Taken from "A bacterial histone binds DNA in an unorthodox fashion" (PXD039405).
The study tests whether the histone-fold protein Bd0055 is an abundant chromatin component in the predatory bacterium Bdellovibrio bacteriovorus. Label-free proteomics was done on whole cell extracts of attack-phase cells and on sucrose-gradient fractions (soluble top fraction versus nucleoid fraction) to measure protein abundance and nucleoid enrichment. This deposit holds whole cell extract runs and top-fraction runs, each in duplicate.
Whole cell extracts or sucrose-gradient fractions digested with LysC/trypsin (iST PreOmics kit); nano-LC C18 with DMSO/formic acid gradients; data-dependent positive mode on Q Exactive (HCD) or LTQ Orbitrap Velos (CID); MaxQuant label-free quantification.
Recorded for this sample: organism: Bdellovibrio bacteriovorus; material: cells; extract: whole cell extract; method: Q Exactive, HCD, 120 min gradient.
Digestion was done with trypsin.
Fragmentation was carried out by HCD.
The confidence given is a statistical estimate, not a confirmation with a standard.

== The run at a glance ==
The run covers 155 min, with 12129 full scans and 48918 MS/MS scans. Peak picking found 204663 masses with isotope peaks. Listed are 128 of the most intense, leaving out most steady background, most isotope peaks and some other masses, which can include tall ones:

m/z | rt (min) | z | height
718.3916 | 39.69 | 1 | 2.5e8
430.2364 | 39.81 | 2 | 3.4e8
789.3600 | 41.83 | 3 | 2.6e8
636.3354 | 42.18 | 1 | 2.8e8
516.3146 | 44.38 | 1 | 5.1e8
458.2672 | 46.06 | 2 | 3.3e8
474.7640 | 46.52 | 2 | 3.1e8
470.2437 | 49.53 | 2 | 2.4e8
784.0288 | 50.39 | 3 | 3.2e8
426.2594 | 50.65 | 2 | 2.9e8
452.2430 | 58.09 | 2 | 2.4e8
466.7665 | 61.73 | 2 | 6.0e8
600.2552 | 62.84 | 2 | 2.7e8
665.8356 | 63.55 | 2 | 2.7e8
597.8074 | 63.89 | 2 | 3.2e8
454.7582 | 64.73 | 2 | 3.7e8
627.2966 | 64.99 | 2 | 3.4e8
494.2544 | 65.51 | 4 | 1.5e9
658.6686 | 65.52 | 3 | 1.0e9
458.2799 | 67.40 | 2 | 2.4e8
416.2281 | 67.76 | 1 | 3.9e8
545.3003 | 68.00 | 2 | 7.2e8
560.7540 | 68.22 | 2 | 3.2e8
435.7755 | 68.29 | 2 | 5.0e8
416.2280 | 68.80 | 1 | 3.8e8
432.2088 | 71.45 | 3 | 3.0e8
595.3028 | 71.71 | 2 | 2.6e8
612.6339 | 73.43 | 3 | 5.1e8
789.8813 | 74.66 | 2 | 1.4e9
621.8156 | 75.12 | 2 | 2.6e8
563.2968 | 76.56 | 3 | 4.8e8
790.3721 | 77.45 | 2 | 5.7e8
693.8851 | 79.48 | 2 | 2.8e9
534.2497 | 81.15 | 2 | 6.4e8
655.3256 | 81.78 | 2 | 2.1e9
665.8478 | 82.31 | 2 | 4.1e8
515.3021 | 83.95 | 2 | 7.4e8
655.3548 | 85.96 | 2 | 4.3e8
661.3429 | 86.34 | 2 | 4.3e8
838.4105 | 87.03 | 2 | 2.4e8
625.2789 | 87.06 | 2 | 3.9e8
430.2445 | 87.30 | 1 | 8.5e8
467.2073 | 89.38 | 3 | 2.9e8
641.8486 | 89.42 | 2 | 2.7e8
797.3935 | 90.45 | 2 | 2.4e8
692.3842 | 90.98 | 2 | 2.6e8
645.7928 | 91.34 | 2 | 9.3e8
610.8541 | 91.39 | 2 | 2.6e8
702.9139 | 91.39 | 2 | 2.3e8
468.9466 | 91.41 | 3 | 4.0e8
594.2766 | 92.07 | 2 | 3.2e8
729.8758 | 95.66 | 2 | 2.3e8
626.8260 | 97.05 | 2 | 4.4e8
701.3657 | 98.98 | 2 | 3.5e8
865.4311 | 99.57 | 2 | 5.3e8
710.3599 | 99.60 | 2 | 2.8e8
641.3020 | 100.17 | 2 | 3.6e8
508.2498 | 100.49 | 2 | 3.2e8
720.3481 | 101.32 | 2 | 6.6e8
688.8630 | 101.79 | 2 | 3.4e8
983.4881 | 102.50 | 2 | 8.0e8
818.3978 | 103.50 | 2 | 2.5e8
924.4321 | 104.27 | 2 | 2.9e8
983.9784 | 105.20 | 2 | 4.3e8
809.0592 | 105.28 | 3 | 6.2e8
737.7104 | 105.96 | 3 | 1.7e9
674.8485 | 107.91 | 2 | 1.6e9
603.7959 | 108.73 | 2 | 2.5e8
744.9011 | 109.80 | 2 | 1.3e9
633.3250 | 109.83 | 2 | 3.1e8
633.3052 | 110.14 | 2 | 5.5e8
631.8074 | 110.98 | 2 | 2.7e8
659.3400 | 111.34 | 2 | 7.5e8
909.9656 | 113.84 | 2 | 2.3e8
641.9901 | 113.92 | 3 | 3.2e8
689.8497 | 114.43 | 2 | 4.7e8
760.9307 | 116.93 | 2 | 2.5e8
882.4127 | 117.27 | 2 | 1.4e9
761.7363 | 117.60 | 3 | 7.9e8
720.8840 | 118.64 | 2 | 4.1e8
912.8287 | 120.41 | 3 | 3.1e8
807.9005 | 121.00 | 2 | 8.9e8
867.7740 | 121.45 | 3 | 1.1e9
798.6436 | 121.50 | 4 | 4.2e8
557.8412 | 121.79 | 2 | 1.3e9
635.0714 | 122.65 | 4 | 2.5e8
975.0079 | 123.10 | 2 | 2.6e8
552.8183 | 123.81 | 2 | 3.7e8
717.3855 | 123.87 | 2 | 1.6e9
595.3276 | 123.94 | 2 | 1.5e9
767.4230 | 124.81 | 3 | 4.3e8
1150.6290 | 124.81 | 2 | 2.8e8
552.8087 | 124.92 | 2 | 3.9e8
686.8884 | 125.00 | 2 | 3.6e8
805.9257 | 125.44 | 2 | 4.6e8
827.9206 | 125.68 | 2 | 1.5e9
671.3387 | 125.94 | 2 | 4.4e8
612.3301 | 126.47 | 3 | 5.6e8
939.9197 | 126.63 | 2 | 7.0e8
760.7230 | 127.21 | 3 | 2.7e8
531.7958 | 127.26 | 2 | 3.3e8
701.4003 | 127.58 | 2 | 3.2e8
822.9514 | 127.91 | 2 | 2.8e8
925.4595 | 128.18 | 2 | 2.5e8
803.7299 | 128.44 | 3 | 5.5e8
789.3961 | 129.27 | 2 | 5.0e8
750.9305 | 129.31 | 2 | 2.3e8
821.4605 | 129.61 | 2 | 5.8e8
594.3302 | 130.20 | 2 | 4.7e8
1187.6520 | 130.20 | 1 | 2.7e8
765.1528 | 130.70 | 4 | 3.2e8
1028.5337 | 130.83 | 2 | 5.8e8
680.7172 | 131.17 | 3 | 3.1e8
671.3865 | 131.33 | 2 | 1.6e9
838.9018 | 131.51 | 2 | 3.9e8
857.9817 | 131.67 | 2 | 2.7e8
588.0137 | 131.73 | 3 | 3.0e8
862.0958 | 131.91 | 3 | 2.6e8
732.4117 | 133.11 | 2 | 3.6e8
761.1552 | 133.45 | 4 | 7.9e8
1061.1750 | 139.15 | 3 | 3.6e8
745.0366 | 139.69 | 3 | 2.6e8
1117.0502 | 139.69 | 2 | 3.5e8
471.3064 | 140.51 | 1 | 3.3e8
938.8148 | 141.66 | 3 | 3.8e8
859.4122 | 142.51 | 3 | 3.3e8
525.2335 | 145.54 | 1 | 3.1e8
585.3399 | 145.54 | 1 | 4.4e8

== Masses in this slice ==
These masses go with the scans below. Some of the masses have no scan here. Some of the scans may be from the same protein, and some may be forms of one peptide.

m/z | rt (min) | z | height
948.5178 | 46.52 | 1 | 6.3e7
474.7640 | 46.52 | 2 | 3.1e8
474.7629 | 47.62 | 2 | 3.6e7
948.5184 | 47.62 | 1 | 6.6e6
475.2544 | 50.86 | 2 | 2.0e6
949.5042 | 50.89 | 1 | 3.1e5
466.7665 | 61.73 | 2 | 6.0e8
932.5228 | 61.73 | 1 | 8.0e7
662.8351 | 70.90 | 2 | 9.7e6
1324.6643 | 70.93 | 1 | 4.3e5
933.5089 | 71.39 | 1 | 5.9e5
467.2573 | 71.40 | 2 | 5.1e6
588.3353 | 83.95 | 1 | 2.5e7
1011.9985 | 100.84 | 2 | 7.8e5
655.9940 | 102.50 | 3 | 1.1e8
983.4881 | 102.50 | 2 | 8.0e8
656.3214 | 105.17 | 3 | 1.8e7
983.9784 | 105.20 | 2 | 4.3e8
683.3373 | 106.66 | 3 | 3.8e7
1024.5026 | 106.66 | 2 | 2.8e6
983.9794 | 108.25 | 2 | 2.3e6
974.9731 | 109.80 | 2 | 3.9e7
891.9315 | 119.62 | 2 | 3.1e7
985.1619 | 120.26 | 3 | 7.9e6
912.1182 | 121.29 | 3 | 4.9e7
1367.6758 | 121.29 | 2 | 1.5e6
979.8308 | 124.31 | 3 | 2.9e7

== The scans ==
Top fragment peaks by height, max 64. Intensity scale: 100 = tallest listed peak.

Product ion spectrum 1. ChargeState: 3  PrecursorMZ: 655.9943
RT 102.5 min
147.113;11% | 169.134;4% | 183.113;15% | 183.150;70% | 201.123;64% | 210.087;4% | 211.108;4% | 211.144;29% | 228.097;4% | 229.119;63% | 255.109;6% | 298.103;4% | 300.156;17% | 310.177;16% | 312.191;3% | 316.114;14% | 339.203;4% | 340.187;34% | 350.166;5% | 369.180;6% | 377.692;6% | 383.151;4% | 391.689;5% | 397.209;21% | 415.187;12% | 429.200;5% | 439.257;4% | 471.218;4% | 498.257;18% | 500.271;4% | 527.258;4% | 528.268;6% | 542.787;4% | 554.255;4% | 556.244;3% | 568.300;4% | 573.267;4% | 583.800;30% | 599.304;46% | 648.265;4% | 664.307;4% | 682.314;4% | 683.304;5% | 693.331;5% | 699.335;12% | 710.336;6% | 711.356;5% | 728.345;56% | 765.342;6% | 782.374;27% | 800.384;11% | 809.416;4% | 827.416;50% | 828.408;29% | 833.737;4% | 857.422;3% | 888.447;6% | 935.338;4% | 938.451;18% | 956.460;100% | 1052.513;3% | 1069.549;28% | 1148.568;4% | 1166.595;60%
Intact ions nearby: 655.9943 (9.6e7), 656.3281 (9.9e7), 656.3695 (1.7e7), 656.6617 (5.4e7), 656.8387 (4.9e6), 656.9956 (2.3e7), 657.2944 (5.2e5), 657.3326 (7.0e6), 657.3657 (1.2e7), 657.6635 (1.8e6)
Top candidate: VEADLNGTPIEVETTSYK
How sure: secure, 99%
Runners-up: n/a
Protein: Major outer membrane protein (Bd0427, Q6MQN4)
Identified fragments:
147.113 → y_1
310.177 → y_2
397.209 → y_3
498.257 → y_4
599.304 → y_5
728.345 → y_6
827.416 → y_7
956.460 → y_8
1069.549 → y_9
1166.595 → y_10
583.800 → y_10++
229.119 → b_2
300.156 → b_3
415.187 → b_4
528.268 → b_5
699.335 → b_7
800.384 → b_8
710.336 → y_6-H2O
809.416 → y_7-H2O
938.451 → y_8-H2O
1052.513 → y_9-NH3
211.108 → b_2-H2O
682.314 → b_7-NH3
782.374 → b_8-H2O
201.123 → a_2
500.271 → a_5
183.150 → int PI-CO
211.144 → int PI
298.103 → int EAD-H2O
312.191 → int TPI
316.114 → int EAD
340.187 → int PIE
429.200 → int EADL
439.257 → int PIEV
568.300 → int PIEVE

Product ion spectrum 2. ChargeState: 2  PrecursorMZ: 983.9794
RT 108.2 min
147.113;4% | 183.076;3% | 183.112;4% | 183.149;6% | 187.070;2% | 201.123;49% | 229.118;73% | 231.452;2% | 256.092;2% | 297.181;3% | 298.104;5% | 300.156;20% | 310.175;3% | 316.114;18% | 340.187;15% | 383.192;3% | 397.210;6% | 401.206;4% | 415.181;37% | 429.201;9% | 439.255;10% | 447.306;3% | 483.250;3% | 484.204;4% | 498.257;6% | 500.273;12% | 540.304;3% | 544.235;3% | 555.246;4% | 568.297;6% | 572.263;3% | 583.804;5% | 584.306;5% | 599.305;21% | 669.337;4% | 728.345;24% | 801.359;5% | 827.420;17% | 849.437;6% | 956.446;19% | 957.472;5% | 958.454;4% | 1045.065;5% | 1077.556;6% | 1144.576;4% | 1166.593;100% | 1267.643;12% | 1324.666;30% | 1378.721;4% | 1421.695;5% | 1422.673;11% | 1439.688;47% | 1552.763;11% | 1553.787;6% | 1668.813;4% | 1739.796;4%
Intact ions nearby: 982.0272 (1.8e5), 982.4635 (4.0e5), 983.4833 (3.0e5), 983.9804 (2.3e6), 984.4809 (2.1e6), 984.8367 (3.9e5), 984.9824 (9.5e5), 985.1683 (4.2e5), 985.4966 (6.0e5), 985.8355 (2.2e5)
Compared with scan 1, the neutral mass is about 0.98 Da heavier. Recurring here: scan 1's y_3, y_4, y_5, y_6, y_7, y_8, y_10 and y_10++. Shifted by that mass: scan 1's b_8 to 801.359.
Top candidate: VEADLN[Deamidated]GTPIEVETTSYK
How sure: secure, 99%
Runners-up: n/a
Protein: Major outer membrane protein (Bd0427, Q6MQN4)
Identified fragments:
147.113 → y_1
310.175 → y_2
397.210 → y_3
498.257 → y_4
599.305 → y_5
728.345 → y_6
827.420 → y_7
956.446 → y_8
1166.593 → y_10
583.804 → y_10++
1267.643 → y_11
1324.666 → y_12
1439.688 → y_13
1552.763 → y_14
229.118 → b_2
300.156 → b_3
415.181 → b_4
801.359 → b_8
1421.695 → y_13-H2O
1422.673 → y_13-NH3
201.123 → a_2
187.070 → int AD
298.104 → int EAD-H2O
316.114 → int EAD
340.187 → int PIE
429.201 → int EADL
439.255 → int PIEV
568.297 → int PIEVE
584.306 → y_10++ isotope

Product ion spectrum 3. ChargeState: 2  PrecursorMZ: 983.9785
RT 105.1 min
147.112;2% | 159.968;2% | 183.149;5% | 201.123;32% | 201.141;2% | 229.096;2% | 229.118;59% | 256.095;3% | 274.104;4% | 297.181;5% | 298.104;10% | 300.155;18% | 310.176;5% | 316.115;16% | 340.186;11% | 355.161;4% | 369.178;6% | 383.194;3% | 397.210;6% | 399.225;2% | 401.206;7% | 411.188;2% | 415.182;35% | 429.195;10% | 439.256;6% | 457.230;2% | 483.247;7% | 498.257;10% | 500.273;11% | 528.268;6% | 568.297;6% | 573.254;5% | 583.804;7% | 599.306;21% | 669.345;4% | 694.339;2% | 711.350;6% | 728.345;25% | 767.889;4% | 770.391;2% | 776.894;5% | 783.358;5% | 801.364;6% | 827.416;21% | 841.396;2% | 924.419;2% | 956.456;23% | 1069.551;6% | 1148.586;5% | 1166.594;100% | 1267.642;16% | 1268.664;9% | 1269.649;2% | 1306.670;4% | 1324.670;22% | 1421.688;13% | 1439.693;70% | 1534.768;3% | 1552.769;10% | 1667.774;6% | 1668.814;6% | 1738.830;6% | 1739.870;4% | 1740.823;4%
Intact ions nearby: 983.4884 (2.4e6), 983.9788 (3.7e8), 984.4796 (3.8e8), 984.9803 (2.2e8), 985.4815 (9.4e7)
Same precursor as scan 2, but 3 min earlier. Recurring here: scan 2's y_7, y_8, y_10, y_10++, y_11, y_12, y_13 and y_14.
Top candidate: VEADLN[Deamidated]GTPIEVETTSYK
How sure: secure, 99%
Runners-up: n/a
Protein: Major outer membrane protein (Bd0427, Q6MQN4)
Identified fragments:
147.112 → y_1
310.176 → y_2
397.210 → y_3
498.257 → y_4
599.306 → y_5
728.345 → y_6
827.416 → y_7
956.456 → y_8
1069.551 → y_9
1166.594 → y_10
583.804 → y_10++
1267.642 → y_11
1324.670 → y_12
1439.693 → y_13
1552.769 → y_14
776.894 → y_14++
1738.830 → y_16
229.118 → b_2
300.155 → b_3
415.182 → b_4
528.268 → b_5
801.364 → b_8
1148.586 → y_10-H2O
1306.670 → y_12-H2O
1421.688 → y_13-H2O
711.350 → y_13-H2O++
1534.768 → y_14-H2O
767.889 → y_14-H2O++
783.358 → b_8-H2O
201.123 → a_2
500.273 → a_5
256.095 → int N[Deamidated]GT-H2O
274.104 → int N[Deamidated]GT
298.104 → int EAD-H2O
316.115 → int EAD
340.186 → int PIE
429.195 → int EADL
439.256 → int PIEV
568.297 → int PIEVE
669.345 → int PIEVET

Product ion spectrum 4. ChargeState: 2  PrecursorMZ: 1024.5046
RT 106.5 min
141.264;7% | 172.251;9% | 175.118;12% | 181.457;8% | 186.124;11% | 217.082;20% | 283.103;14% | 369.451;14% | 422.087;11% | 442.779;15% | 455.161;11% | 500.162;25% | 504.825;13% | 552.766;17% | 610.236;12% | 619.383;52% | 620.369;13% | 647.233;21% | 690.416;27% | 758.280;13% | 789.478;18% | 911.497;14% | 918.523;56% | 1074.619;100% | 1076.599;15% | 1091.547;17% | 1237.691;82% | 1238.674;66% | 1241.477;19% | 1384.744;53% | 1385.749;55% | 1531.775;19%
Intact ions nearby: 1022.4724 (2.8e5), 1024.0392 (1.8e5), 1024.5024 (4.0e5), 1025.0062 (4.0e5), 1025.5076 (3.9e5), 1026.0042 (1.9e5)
Top candidate: SEEGNFFYGVEVASTK[Carbamidomethyl]VK
How sure: outside chance, 30%
Runners-up: SEEGNFFYGVEVASTKVK[Carbamidomethyl], outside chance, 5%; another sequence or form, favoured, 65%
Protein: Major outer membrane protein (Bd0427, Q6MQN4), if the peptide is right
Identified fragments (first sequence):
619.383 → y_5
690.416 → y_6
789.478 → y_7
918.523 → y_8
1074.619 → y_10
1237.691 → y_11
1384.744 → y_12
217.082 → b_2
500.162 → b_5-NH3
647.233 → b_6-NH3
1385.749 → y_12 isotope

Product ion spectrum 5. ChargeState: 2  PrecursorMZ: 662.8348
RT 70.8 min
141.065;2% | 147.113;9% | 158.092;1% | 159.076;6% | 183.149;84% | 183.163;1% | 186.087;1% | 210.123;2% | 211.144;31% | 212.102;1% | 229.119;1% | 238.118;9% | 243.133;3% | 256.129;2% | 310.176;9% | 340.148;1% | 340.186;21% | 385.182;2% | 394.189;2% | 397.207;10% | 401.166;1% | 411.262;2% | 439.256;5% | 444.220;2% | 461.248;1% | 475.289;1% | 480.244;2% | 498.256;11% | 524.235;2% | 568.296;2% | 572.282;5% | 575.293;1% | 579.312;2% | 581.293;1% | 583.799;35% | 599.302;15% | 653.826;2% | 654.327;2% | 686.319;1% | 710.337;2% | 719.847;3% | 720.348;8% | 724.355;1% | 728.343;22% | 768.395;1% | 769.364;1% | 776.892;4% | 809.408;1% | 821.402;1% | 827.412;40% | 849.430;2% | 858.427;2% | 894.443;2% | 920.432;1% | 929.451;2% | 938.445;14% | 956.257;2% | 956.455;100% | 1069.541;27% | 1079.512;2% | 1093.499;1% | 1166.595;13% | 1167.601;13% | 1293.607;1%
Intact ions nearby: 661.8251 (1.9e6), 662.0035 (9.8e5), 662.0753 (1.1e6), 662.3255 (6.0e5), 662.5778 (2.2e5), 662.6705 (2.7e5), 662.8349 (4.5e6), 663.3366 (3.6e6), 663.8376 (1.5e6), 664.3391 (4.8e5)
Compared with scan 1, the neutral mass is about 641.31 Da lighter. The peaks in common include that scan's y_2, y_3, y_5, y_6, y_8, y_9, y_10 and y_10++. Shifted by that mass: scan 1's b_8 to 159.076 (b_2 here).
Top candidate: GTPIEVETTSYK
How sure: secure, 99%
Runners-up: n/a
Protein: Major outer membrane protein (Bd0427, Q6MQN4)
Identified fragments:
147.113 → y_1
310.176 → y_2
397.207 → y_3
599.302 → y_5
728.343 → y_6
956.455 → y_8
1069.541 → y_9
1166.595 → y_10
583.799 → y_10++
159.076 → b_2
256.129 → b_3
498.256 → b_5
827.412 → b_8
581.293 → y_5-H2O
710.337 → y_6-H2O
938.445 → y_8-H2O
141.065 → b_2-H2O
238.118 → b_3-H2O
480.244 → b_5-H2O
579.312 → b_6-H2O
809.408 → b_8-H2O
653.826 → precursor-H2O++
654.327 → precursor-NH3++
183.149 → int PI-CO
211.144 → int PI
229.119 → int EV
243.133 → int IE
340.186 → int PIE
439.256 → int PIEV
568.296 → int PIEVE
1167.601 → y_10 isotope

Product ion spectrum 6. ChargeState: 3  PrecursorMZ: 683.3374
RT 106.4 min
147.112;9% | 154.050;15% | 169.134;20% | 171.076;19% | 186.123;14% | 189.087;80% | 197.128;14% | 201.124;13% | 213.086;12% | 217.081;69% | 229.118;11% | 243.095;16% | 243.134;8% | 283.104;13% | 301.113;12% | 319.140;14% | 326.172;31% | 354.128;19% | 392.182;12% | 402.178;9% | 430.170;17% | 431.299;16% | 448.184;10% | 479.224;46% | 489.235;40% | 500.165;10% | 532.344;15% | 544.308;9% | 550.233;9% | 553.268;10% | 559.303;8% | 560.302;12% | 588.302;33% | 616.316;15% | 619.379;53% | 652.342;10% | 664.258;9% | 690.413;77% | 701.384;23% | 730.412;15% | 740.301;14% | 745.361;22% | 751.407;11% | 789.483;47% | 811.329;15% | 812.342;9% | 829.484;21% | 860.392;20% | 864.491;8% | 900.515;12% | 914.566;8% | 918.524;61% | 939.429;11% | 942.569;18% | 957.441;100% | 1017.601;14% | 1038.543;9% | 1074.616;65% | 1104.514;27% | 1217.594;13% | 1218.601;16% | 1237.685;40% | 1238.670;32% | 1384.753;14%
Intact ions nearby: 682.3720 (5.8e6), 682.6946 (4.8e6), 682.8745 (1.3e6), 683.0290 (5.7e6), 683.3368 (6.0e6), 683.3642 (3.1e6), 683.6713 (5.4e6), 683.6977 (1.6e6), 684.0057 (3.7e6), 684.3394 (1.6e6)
Top candidate: SEEGNFFYGVEVASTK[Carbamidomethyl]VK
How sure: favoured, 65%
Runners-up: SEEGNFFYGVEVASTKVK[Carbamidomethyl], outside chance, 5%; another sequence or form, outside chance, 30%
Protein: Major outer membrane protein (Bd0427, Q6MQN4), if the peptide is right
Identified fragments (first sequence):
147.112 → y_1
431.299 → y_3
532.344 → y_4
619.379 → y_5
690.413 → y_6
789.483 → y_7
918.524 → y_8
1017.601 → y_9
1074.616 → y_10
1237.685 → y_11
1384.753 → y_12
217.081 → b_2
664.258 → b_6
811.329 → b_7
900.515 → y_8-H2O
500.165 → b_5-NH3
189.087 → a_2
201.124 → int VE-CO
229.118 → int VE
283.104 → int EGN-H2O
301.113 → int EGN
319.140 → int GNF
448.184 → int EGNF

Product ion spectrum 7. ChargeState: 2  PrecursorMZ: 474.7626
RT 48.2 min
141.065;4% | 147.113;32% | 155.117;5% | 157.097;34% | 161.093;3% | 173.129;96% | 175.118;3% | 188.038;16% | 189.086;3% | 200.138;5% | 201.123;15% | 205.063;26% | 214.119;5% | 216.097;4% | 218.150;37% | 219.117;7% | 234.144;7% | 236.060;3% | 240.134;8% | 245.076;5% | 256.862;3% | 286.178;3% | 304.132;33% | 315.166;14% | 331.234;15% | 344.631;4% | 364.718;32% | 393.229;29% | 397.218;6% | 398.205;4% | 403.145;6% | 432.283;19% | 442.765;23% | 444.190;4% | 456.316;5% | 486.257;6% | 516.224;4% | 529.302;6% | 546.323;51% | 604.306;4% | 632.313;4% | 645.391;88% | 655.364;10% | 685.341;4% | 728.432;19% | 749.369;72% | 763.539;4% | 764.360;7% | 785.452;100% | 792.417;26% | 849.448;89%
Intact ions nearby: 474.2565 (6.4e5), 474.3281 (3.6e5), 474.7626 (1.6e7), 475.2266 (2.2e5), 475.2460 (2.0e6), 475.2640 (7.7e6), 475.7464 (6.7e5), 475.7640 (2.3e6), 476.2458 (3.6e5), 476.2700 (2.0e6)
Top candidate: VGM[Oxidation]VNTLAK
How sure: secure, 99%
Runners-up: n/a
Protein: Major outer membrane protein (Bd0427, Q6MQN4)
Identified fragments:
147.113 → y_1
218.150 → y_2
331.234 → y_3
432.283 → y_4
546.323 → y_5
645.391 → y_6
792.417 → y_7
849.448 → y_8
157.097 → b_2
304.132 → b_3
200.138 → y_2-H2O
201.123 → y_2-NH3
529.302 → y_5-NH3
728.432 → y_7-CH4SO
785.452 → y_8-CH4SO
240.134 → b_3-CH4SO
442.765 → precursor-CH4SO++
205.063 → int GM[Oxidation]
214.119 → int VN
216.097 → int NT
286.178 → int TLA
315.166 → int VNT

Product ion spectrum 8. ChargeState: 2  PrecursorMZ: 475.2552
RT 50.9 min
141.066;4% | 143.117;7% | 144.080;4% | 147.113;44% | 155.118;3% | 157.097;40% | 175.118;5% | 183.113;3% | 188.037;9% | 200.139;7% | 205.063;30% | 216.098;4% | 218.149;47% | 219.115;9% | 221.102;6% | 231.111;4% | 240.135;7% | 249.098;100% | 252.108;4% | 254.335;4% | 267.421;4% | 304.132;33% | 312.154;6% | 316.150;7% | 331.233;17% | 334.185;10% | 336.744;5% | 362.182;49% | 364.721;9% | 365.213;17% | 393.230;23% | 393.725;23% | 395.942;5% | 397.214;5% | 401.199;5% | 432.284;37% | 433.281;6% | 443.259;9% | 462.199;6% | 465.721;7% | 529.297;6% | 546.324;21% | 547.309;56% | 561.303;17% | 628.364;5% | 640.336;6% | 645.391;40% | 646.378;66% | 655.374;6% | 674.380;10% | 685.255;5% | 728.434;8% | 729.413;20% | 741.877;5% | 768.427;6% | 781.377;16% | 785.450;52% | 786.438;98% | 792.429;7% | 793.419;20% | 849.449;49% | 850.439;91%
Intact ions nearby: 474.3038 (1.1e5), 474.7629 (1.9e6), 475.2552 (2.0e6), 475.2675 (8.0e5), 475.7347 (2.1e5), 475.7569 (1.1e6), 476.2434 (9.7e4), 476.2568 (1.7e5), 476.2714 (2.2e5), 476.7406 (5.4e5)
Against scan 7, the neutral mass is about 0.99 Da heavier. Shared peaks include scan 7's b_2, b_3, y_1, y_2, y_3 and y_4. Shifted by that mass: that scan's y_5 to 547.309, y_6 to 646.378, y_7 to 793.419, y_8 to 850.439.
Top candidate: VGM[Oxidation]VN[Deamidated]TLAK
How sure: secure, 99%
Runners-up: n/a
Protein: Major outer membrane protein (Bd0427, Q6MQN4)
Identified fragments:
147.113 → y_1
218.149 → y_2
331.233 → y_3
432.284 → y_4
547.309 → y_5
646.378 → y_6
793.419 → y_7
397.214 → y_7++
850.439 → y_8
157.097 → b_2
304.132 → b_3
200.139 → y_2-H2O
529.297 → y_5-H2O
628.364 → y_6-H2O
729.413 → y_7-CH4SO
365.213 → y_7-CH4SO++
786.438 → y_8-CH4SO
240.135 → b_3-CH4SO
443.259 → precursor-CH4SO++
316.150 → int VN[Deamidated]T

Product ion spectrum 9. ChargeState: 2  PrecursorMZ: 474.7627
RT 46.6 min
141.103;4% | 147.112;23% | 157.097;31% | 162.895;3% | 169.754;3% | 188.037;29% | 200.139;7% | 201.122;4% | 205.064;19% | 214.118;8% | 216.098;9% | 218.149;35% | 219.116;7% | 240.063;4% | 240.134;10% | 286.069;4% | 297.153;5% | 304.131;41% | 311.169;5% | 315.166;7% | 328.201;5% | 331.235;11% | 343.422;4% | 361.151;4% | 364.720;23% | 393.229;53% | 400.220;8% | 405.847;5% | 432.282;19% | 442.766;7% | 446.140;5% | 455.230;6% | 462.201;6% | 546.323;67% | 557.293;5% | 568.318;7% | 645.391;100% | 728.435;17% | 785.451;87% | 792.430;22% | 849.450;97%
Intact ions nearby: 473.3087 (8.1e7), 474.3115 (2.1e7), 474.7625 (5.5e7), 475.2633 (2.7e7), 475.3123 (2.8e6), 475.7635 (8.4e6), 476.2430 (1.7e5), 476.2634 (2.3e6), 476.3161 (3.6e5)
The same precursor as scan 7, but 2 min earlier. The peaks in common include scan 7's y_1, y_2, y_3, y_4, y_5, y_6, y_7 and y_8.
Top candidate: VGM[Oxidation]VNTLAK
How sure: secure, 99%
Runners-up: n/a
Protein: Major outer membrane protein (Bd0427, Q6MQN4)
Identified fragments:
147.112 → y_1
218.149 → y_2
331.235 → y_3
432.282 → y_4
546.323 → y_5
645.391 → y_6
792.430 → y_7
849.450 → y_8
157.097 → b_2
304.131 → b_3
200.139 → y_2-H2O
201.122 → y_2-NH3
785.451 → y_8-CH4SO
240.134 → b_3-CH4SO
442.766 → precursor-CH4SO++
205.064 → int GM[Oxidation]
214.118 → int VN
216.098 → int NT
297.153 → int VNT-H2O
315.166 → int VNT
361.151 → int M[Oxidation]VN
400.220 → int NTLA
462.201 → int M[Oxidation]VNT

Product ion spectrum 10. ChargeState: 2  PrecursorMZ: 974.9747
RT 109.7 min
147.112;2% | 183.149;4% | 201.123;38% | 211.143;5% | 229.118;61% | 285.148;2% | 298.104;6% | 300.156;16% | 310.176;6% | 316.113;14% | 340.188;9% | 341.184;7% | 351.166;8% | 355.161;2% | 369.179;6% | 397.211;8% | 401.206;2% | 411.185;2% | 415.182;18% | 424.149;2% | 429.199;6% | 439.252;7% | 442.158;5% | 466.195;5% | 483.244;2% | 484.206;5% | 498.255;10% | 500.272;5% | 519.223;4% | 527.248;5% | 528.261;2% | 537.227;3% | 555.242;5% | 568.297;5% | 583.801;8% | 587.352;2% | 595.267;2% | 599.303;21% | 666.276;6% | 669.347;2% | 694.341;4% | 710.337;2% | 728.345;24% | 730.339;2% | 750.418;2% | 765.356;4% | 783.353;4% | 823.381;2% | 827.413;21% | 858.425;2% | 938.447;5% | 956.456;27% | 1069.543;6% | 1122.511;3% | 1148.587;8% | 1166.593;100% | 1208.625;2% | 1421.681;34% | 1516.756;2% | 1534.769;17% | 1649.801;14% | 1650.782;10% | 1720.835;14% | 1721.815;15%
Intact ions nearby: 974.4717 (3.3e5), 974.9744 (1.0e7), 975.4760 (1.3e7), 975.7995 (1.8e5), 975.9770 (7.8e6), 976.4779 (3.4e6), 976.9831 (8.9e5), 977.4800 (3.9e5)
Relative to scan 1, this peptide measures about 17.03 Da lighter. The peaks in common include scan 1's y_4, y_5, y_6, y_7, y_8, y_9, y_10 and y_10++. Moved by the same mass: that scan's b_8 to 783.353.
Top candidate: VEADLN[Ammonia-loss]GTPIEVETTSYK
How sure: favoured, 70%
Runners-up: another sequence or form, outside chance, 30%
Protein: Major outer membrane protein (Bd0427, Q6MQN4), if the peptide is right
Identified fragments:
147.112 → y_1
310.176 → y_2
397.211 → y_3
498.255 → y_4
599.303 → y_5
728.345 → y_6
827.413 → y_7
956.456 → y_8
1069.543 → y_9
1166.593 → y_10
583.801 → y_10++
1421.681 → y_13
1534.769 → y_14
1649.801 → y_15
1720.835 → y_16
229.118 → b_2
300.156 → b_3
415.182 → b_4
528.261 → b_5
783.353 → b_8
710.337 → y_6-H2O
938.447 → y_8-H2O
1148.587 → y_10-H2O
1516.756 → y_14-H2O
201.123 → a_2
500.272 → a_5
183.149 → int PI-CO
211.143 → int PI
298.104 → int EAD-H2O
316.113 → int EAD
340.188 → int PIE
369.179 → int LN[Ammonia-loss]GT
429.199 → int EADL
439.252 → int PIEV
568.297 → int PIEVE
669.347 → int PIEVET

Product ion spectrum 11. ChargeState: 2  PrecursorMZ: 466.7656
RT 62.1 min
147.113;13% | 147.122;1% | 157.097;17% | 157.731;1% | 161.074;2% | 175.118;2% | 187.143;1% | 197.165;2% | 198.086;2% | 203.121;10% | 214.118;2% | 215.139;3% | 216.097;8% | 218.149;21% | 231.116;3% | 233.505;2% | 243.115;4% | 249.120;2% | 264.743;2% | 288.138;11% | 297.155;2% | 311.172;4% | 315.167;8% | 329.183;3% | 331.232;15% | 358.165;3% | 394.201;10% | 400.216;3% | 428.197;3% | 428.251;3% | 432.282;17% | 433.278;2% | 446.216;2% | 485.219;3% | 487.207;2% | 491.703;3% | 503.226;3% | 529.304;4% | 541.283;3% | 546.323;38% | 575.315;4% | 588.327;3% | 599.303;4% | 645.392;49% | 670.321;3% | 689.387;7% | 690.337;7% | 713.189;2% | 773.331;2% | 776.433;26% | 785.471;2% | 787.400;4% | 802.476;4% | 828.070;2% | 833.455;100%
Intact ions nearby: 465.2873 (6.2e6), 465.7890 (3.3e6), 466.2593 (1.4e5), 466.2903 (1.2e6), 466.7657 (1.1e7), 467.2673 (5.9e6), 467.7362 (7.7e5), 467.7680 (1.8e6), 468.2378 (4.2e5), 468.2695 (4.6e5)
Against scan 7, the neutral mass is about 15.99 Da lighter. Recurring here: that scan's b_2, y_1, y_2, y_3, y_4, y_5 and y_6. Moved by the same mass: scan 7's b_3 to 288.138, y_7 to 776.433, y_8 to 833.455.
Top candidate: VGMVNTLAK
How sure: secure, 99%
Runners-up: n/a
Protein: Major outer membrane protein (Bd0427, Q6MQN4)
Identified fragments:
147.113 → y_1
218.149 → y_2
331.232 → y_3
432.282 → y_4
546.323 → y_5
645.392 → y_6
776.433 → y_7
833.455 → y_8
157.097 → b_2
288.138 → b_3
187.143 → int TL-CO
198.086 → int NT-H2O
203.121 → int MV-CO
214.118 → int VN
215.139 → int TL
216.097 → int NT
231.116 → int MV
297.155 → int VNT-H2O
311.172 → int NTL-H2O
315.167 → int VNT
329.183 → int NTL
400.216 → int NTLA
428.251 → int VNTL

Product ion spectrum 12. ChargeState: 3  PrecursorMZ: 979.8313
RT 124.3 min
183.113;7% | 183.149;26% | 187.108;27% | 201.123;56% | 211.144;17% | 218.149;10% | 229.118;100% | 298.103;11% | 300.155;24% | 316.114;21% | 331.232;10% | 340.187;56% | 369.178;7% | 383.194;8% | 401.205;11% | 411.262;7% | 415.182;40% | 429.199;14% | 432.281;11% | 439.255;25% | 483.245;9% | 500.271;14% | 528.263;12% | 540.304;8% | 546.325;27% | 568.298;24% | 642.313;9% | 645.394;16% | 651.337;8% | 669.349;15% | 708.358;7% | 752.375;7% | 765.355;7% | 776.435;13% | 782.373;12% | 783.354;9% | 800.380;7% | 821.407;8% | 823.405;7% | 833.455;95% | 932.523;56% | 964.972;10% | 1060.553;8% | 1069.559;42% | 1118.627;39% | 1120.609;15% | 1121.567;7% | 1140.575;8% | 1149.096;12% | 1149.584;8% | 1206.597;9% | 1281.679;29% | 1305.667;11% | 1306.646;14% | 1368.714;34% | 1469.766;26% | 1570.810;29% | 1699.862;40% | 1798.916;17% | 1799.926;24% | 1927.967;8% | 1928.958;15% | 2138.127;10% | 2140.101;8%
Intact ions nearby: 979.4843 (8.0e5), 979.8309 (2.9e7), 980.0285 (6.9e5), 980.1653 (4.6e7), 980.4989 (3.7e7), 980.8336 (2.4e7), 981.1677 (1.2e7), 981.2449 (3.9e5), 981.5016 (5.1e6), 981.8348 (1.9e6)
Relative to scan 1, the neutral mass is about 971.51 Da heavier. The peaks in common include scan 1's b_2, b_3, b_4, b_5 and b_8. Shifted by that mass: scan 1's y_1 to 1118.627 (y_10 here), y_2 to 1281.679 (y_11 here), y_3 to 1368.714 (y_12 here), y_4 to 1469.766 (y_13 here), y_5 to 1570.810 (y_14 here).
Top candidate: VEADLNGTPIEVETTSYK[Carboxymethyl]VGMVNTLAK
How sure: favoured, 75%
Runners-up: another sequence or form, outside chance, 25%
Protein: Major outer membrane protein (Bd0427, Q6MQN4), if the peptide is right
Identified fragments:
218.149 → y_2
331.232 → y_3
432.281 → y_4
546.325 → y_5
645.394 → y_6
776.435 → y_7
833.455 → y_8
932.523 → y_9
1118.627 → y_10
1281.679 → y_11
1368.714 → y_12
1469.766 → y_13
1570.810 → y_14
1699.862 → y_15
1798.916 → y_16
1927.967 → y_17
2138.127 → y_19
1069.559 → y_19++
229.118 → b_2
300.155 → b_3
415.182 → b_4
528.263 → b_5
642.313 → b_6
800.380 → b_8
1060.553 → y_19-H2O++
782.373 → b_8-H2O
783.354 → b_8-NH3
201.123 → a_2
500.271 → a_5
183.149 → int PI-CO
211.144 → int PI
298.103 → int EAD-H2O
316.114 → int EAD
340.187 → int PIE
429.199 → int EADL
439.255 → int PIEV
568.298 → int PIEVE
669.349 → int PIEVET
1799.926 → y_16 isotope
1928.958 → y_17 isotope

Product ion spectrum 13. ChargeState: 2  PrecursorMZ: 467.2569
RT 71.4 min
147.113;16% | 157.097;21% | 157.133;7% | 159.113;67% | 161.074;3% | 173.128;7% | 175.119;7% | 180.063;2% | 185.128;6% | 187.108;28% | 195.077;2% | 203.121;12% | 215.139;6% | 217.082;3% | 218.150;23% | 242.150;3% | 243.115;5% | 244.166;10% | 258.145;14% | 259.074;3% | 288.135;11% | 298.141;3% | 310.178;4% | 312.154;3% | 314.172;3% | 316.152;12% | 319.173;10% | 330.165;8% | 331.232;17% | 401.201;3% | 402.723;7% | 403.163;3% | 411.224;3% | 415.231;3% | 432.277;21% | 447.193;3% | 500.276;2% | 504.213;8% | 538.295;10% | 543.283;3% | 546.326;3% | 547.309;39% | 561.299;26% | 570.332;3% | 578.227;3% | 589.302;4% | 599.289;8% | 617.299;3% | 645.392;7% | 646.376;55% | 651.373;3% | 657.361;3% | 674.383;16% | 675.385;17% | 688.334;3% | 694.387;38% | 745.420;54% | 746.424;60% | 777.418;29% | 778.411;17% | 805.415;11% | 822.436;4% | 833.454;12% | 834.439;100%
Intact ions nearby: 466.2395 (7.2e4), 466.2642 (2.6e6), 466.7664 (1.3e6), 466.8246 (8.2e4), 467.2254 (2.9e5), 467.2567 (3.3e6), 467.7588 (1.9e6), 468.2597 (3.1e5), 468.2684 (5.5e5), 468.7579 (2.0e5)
Compared with scan 11, this peptide measures about 0.98 Da heavier. The peaks in common include scan 11's b_2, b_3, y_1, y_2, y_3 and y_4. Moved by the same mass: scan 11's y_5 to 547.309, y_6 to 646.376, y_7 to 777.418, y_8 to 834.439.
Top candidate: VGMVN[Deamidated]TLAK
How sure: secure, 99%
Runners-up: n/a
Protein: Major outer membrane protein (Bd0427, Q6MQN4)
Identified fragments:
147.113 → y_1
218.150 → y_2
331.232 → y_3
432.277 → y_4
547.309 → y_5
646.376 → y_6
777.418 → y_7
834.439 → y_8
157.097 → b_2
288.135 → b_3
298.141 → int VN[Deamidated]T-H2O
312.154 → int N[Deamidated]TL-H2O
316.152 → int VN[Deamidated]T
330.165 → int N[Deamidated]TL
401.201 → int N[Deamidated]TLA
403.163 → int GMVN[Deamidated]
447.193 → int MVN[Deamidated]T

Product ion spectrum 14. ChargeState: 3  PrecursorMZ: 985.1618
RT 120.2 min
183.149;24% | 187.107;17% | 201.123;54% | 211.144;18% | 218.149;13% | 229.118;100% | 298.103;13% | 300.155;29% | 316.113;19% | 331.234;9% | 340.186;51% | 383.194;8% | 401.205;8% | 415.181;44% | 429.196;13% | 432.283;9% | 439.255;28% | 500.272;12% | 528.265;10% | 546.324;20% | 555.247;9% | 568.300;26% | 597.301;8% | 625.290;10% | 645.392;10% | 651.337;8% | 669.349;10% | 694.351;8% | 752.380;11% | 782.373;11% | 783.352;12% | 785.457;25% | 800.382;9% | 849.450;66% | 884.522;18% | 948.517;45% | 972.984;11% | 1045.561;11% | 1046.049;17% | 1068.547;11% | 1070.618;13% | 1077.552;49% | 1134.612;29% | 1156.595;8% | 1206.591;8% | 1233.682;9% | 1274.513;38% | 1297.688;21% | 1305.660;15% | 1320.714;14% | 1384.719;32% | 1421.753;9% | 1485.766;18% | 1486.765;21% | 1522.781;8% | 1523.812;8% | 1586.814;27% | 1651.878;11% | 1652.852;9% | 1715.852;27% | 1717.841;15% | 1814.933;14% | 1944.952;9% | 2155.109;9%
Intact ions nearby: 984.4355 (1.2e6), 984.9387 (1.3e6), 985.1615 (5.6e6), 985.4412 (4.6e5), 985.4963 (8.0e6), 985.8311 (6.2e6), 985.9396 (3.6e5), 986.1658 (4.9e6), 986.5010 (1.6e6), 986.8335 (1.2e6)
Relative to scan 9, this peptide measures about 2004.95 Da heavier. Shared peaks include scan 9's y_2, y_3, y_4, y_5, y_6 and y_8.
Top candidate: VEADLNGTPIEVETTSYK[Carboxymethyl]VGM[Oxidation]VNTLAK
How sure: favoured, 75%
Runners-up: another sequence or form, outside chance, 25%
Protein: Major outer membrane protein (Bd0427, Q6MQN4), if the peptide is right
Identified fragments:
218.149 → y_2
331.234 → y_3
432.283 → y_4
546.324 → y_5
645.392 → y_6
849.450 → y_8
948.517 → y_9
1134.612 → y_10
1297.688 → y_11
1384.719 → y_12
1485.766 → y_13
1586.814 → y_14
1715.852 → y_15
1814.933 → y_16
1077.552 → y_19++
1156.595 → y_21++
229.118 → b_2
300.155 → b_3
415.181 → b_4
528.265 → b_5
800.382 → b_8
785.457 → y_8-CH4SO
884.522 → y_9-CH4SO
1070.618 → y_10-CH4SO
1233.682 → y_11-CH4SO
1320.714 → y_12-CH4SO
1045.561 → y_19-CH4SO++
1068.547 → y_19-H2O++
625.290 → b_6-NH3
782.373 → b_8-H2O
783.352 → b_8-NH3
201.123 → a_2
500.272 → a_5
183.149 → int PI-CO
211.144 → int PI
298.103 → int EAD-H2O
316.113 → int EAD
340.186 → int PIE
429.196 → int EADL
439.255 → int PIEV
568.300 → int PIEVE
669.349 → int PIEVET
1486.765 → y_13 isotope

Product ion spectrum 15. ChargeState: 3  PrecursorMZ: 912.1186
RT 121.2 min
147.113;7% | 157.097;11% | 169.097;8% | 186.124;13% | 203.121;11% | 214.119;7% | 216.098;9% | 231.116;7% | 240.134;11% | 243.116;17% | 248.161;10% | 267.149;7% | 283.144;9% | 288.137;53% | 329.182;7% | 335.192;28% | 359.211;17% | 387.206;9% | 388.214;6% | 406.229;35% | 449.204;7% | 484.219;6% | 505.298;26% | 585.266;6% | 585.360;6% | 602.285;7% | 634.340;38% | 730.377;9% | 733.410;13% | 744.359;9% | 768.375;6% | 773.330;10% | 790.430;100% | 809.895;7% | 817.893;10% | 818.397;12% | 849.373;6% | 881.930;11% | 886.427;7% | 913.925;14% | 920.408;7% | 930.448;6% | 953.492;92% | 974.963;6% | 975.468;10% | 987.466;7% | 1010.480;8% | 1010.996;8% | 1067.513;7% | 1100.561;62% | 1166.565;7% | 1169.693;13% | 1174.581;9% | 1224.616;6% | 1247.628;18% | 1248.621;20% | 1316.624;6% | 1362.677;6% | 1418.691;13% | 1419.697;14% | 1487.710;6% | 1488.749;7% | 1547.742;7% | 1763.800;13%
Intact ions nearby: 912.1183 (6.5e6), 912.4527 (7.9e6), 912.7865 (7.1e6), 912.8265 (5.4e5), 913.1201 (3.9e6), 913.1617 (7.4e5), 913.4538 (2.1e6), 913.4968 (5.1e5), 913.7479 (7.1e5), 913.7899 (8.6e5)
Against scan 11, the neutral mass is about 1801.82 Da heavier. Shared peaks include scan 11's b_2, b_3 and y_1.
Top candidate: VGMVNTLAK[Carbamidomethyl]SEEGNFFYGVEVASTK
How sure: probable, 90%
Runners-up: n/a
Protein: Major outer membrane protein (Bd0427, Q6MQN4)
Identified fragments:
147.113 → y_1
248.161 → y_2
335.192 → y_3
406.229 → y_4
505.298 → y_5
634.340 → y_6
733.410 → y_7
790.430 → y_8
953.492 → y_9
1100.561 → y_10
1247.628 → y_11
1418.691 → y_13
1547.742 → y_14
1763.800 → y_16
974.963 → y_17++
1010.480 → y_18++
1174.581 → y_21++
157.097 → b_2
288.137 → b_3
387.206 → b_4
1487.710 → b_14
744.359 → b_14++
817.893 → b_15++
388.214 → y_4-H2O
484.219 → b_5-NH3
585.266 → b_6-NH3
359.211 → a_4
186.124 → int VN-CO
203.121 → int MV-CO
214.119 → int VN
216.098 → int NT
231.116 → int MV
329.182 → int NTL
449.204 → int YGVE
818.397 → b_15++ isotope
975.468 → y_17++ isotope
1248.621 → y_11 isotope
1419.697 → y_13 isotope

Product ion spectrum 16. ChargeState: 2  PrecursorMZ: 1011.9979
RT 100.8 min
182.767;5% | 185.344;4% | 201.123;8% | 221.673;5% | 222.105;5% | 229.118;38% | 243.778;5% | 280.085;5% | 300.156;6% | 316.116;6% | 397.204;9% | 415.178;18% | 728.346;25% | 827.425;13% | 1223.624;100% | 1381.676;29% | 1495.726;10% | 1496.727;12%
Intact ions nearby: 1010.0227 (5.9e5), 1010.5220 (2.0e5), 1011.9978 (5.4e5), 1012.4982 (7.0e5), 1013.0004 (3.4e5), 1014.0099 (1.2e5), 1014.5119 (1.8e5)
Compared with scan 1, the neutral mass is about 57.02 Da heavier. Shared peaks include scan 1's b_2, b_3, b_4, y_3, y_6 and y_7. Moved by the same mass: scan 1's y_10 to 1223.624.
Top candidate: VEADLNGTPIE[Carbamidomethyl]VETTSYK
How sure: favoured, 70%
Runners-up: another sequence or form, outside chance, 30%
Protein: Major outer membrane protein (Bd0427, Q6MQN4), if the peptide is right
Identified fragments:
397.204 → y_3
728.346 → y_6
827.425 → y_7
1223.624 → y_10
1381.676 → y_12
1495.726 → y_13
229.118 → b_2
300.156 → b_3
415.178 → b_4
201.123 → a_2
316.116 → int EAD
1496.727 → y_13 isotope

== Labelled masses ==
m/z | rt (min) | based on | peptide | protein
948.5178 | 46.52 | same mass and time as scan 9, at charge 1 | VGM[Oxidation]VNTLAK | Major outer membrane protein (Q6MQN4)
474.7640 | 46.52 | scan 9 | VGM[Oxidation]VNTLAK | Major outer membrane protein (Q6MQN4)
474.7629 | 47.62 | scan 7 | VGM[Oxidation]VNTLAK | Major outer membrane protein (Q6MQN4)
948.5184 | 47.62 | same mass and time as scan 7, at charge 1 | VGM[Oxidation]VNTLAK | Major outer membrane protein (Q6MQN4)
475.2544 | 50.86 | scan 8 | VGM[Oxidation]VN[Deamidated]TLAK | Major outer membrane protein (Q6MQN4)
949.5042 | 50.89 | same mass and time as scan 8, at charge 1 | VGM[Oxidation]VN[Deamidated]TLAK | Major outer membrane protein (Q6MQN4)
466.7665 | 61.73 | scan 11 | VGMVNTLAK | Major outer membrane protein (Q6MQN4)
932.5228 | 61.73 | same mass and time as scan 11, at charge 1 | VGMVNTLAK | Major outer membrane protein (Q6MQN4)
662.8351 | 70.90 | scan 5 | GTPIEVETTSYK | Major outer membrane protein (Q6MQN4)
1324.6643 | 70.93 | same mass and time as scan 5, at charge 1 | GTPIEVETTSYK | Major outer membrane protein (Q6MQN4)
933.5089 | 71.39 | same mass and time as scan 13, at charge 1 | VGMVN[Deamidated]TLAK | Major outer membrane protein (Q6MQN4)
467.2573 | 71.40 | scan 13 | VGMVN[Deamidated]TLAK | Major outer membrane protein (Q6MQN4)
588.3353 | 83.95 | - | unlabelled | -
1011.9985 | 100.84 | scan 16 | VEADLNGTPIE[Carbamidomethyl]VETTSYK (uncertain) | Major outer membrane protein (Q6MQN4), if the peptide is right
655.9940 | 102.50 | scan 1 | VEADLNGTPIEVETTSYK | Major outer membrane protein (Q6MQN4)
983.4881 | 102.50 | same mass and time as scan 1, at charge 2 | VEADLNGTPIEVETTSYK | Major outer membrane protein (Q6MQN4)
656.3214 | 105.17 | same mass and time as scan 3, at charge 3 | VEADLN[Deamidated]GTPIEVETTSYK | Major outer membrane protein (Q6MQN4)
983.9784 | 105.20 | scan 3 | VEADLN[Deamidated]GTPIEVETTSYK | Major outer membrane protein (Q6MQN4)
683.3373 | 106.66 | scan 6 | SEEGNFFYGVEVASTK[Carbamidomethyl]VK (uncertain) | Major outer membrane protein (Q6MQN4), if the peptide is right
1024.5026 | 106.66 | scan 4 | SEEGNFFYGVEVASTK[Carbamidomethyl]VK (only a guess) | Major outer membrane protein (Q6MQN4), if the peptide is right
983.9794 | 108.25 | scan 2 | VEADLN[Deamidated]GTPIEVETTSYK | Major outer membrane protein (Q6MQN4)
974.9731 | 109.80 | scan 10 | VEADLN[Ammonia-loss]GTPIEVETTSYK (uncertain) | Major outer membrane protein (Q6MQN4), if the peptide is right
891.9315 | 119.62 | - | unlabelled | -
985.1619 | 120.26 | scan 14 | VEADLNGTPIEVETTSYK[Carboxymethyl]VGM[Oxidation]VNTLAK (uncertain) | Major outer membrane protein (Q6MQN4), if the peptide is right
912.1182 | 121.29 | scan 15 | VGMVNTLAK[Carbamidomethyl]SEEGNFFYGVEVASTK | Major outer membrane protein (Q6MQN4)
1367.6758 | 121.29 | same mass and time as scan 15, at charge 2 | VGMVNTLAK[Carbamidomethyl]SEEGNFFYGVEVASTK | Major outer membrane protein (Q6MQN4)
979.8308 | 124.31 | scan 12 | VEADLNGTPIEVETTSYK[Carboxymethyl]VGMVNTLAK (uncertain) | Major outer membrane protein (Q6MQN4), if the peptide is right

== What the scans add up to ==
- Scans 1, 2, 3, 5, 7, 8, 9, 11, 13 and 15: 4 peptides of Major outer membrane protein (Bd0427, Q6MQN4). These scans cover residues 216-258 of its 353 residues. Scans 4, 6, 10, 12, 14 and 16 may belong here too.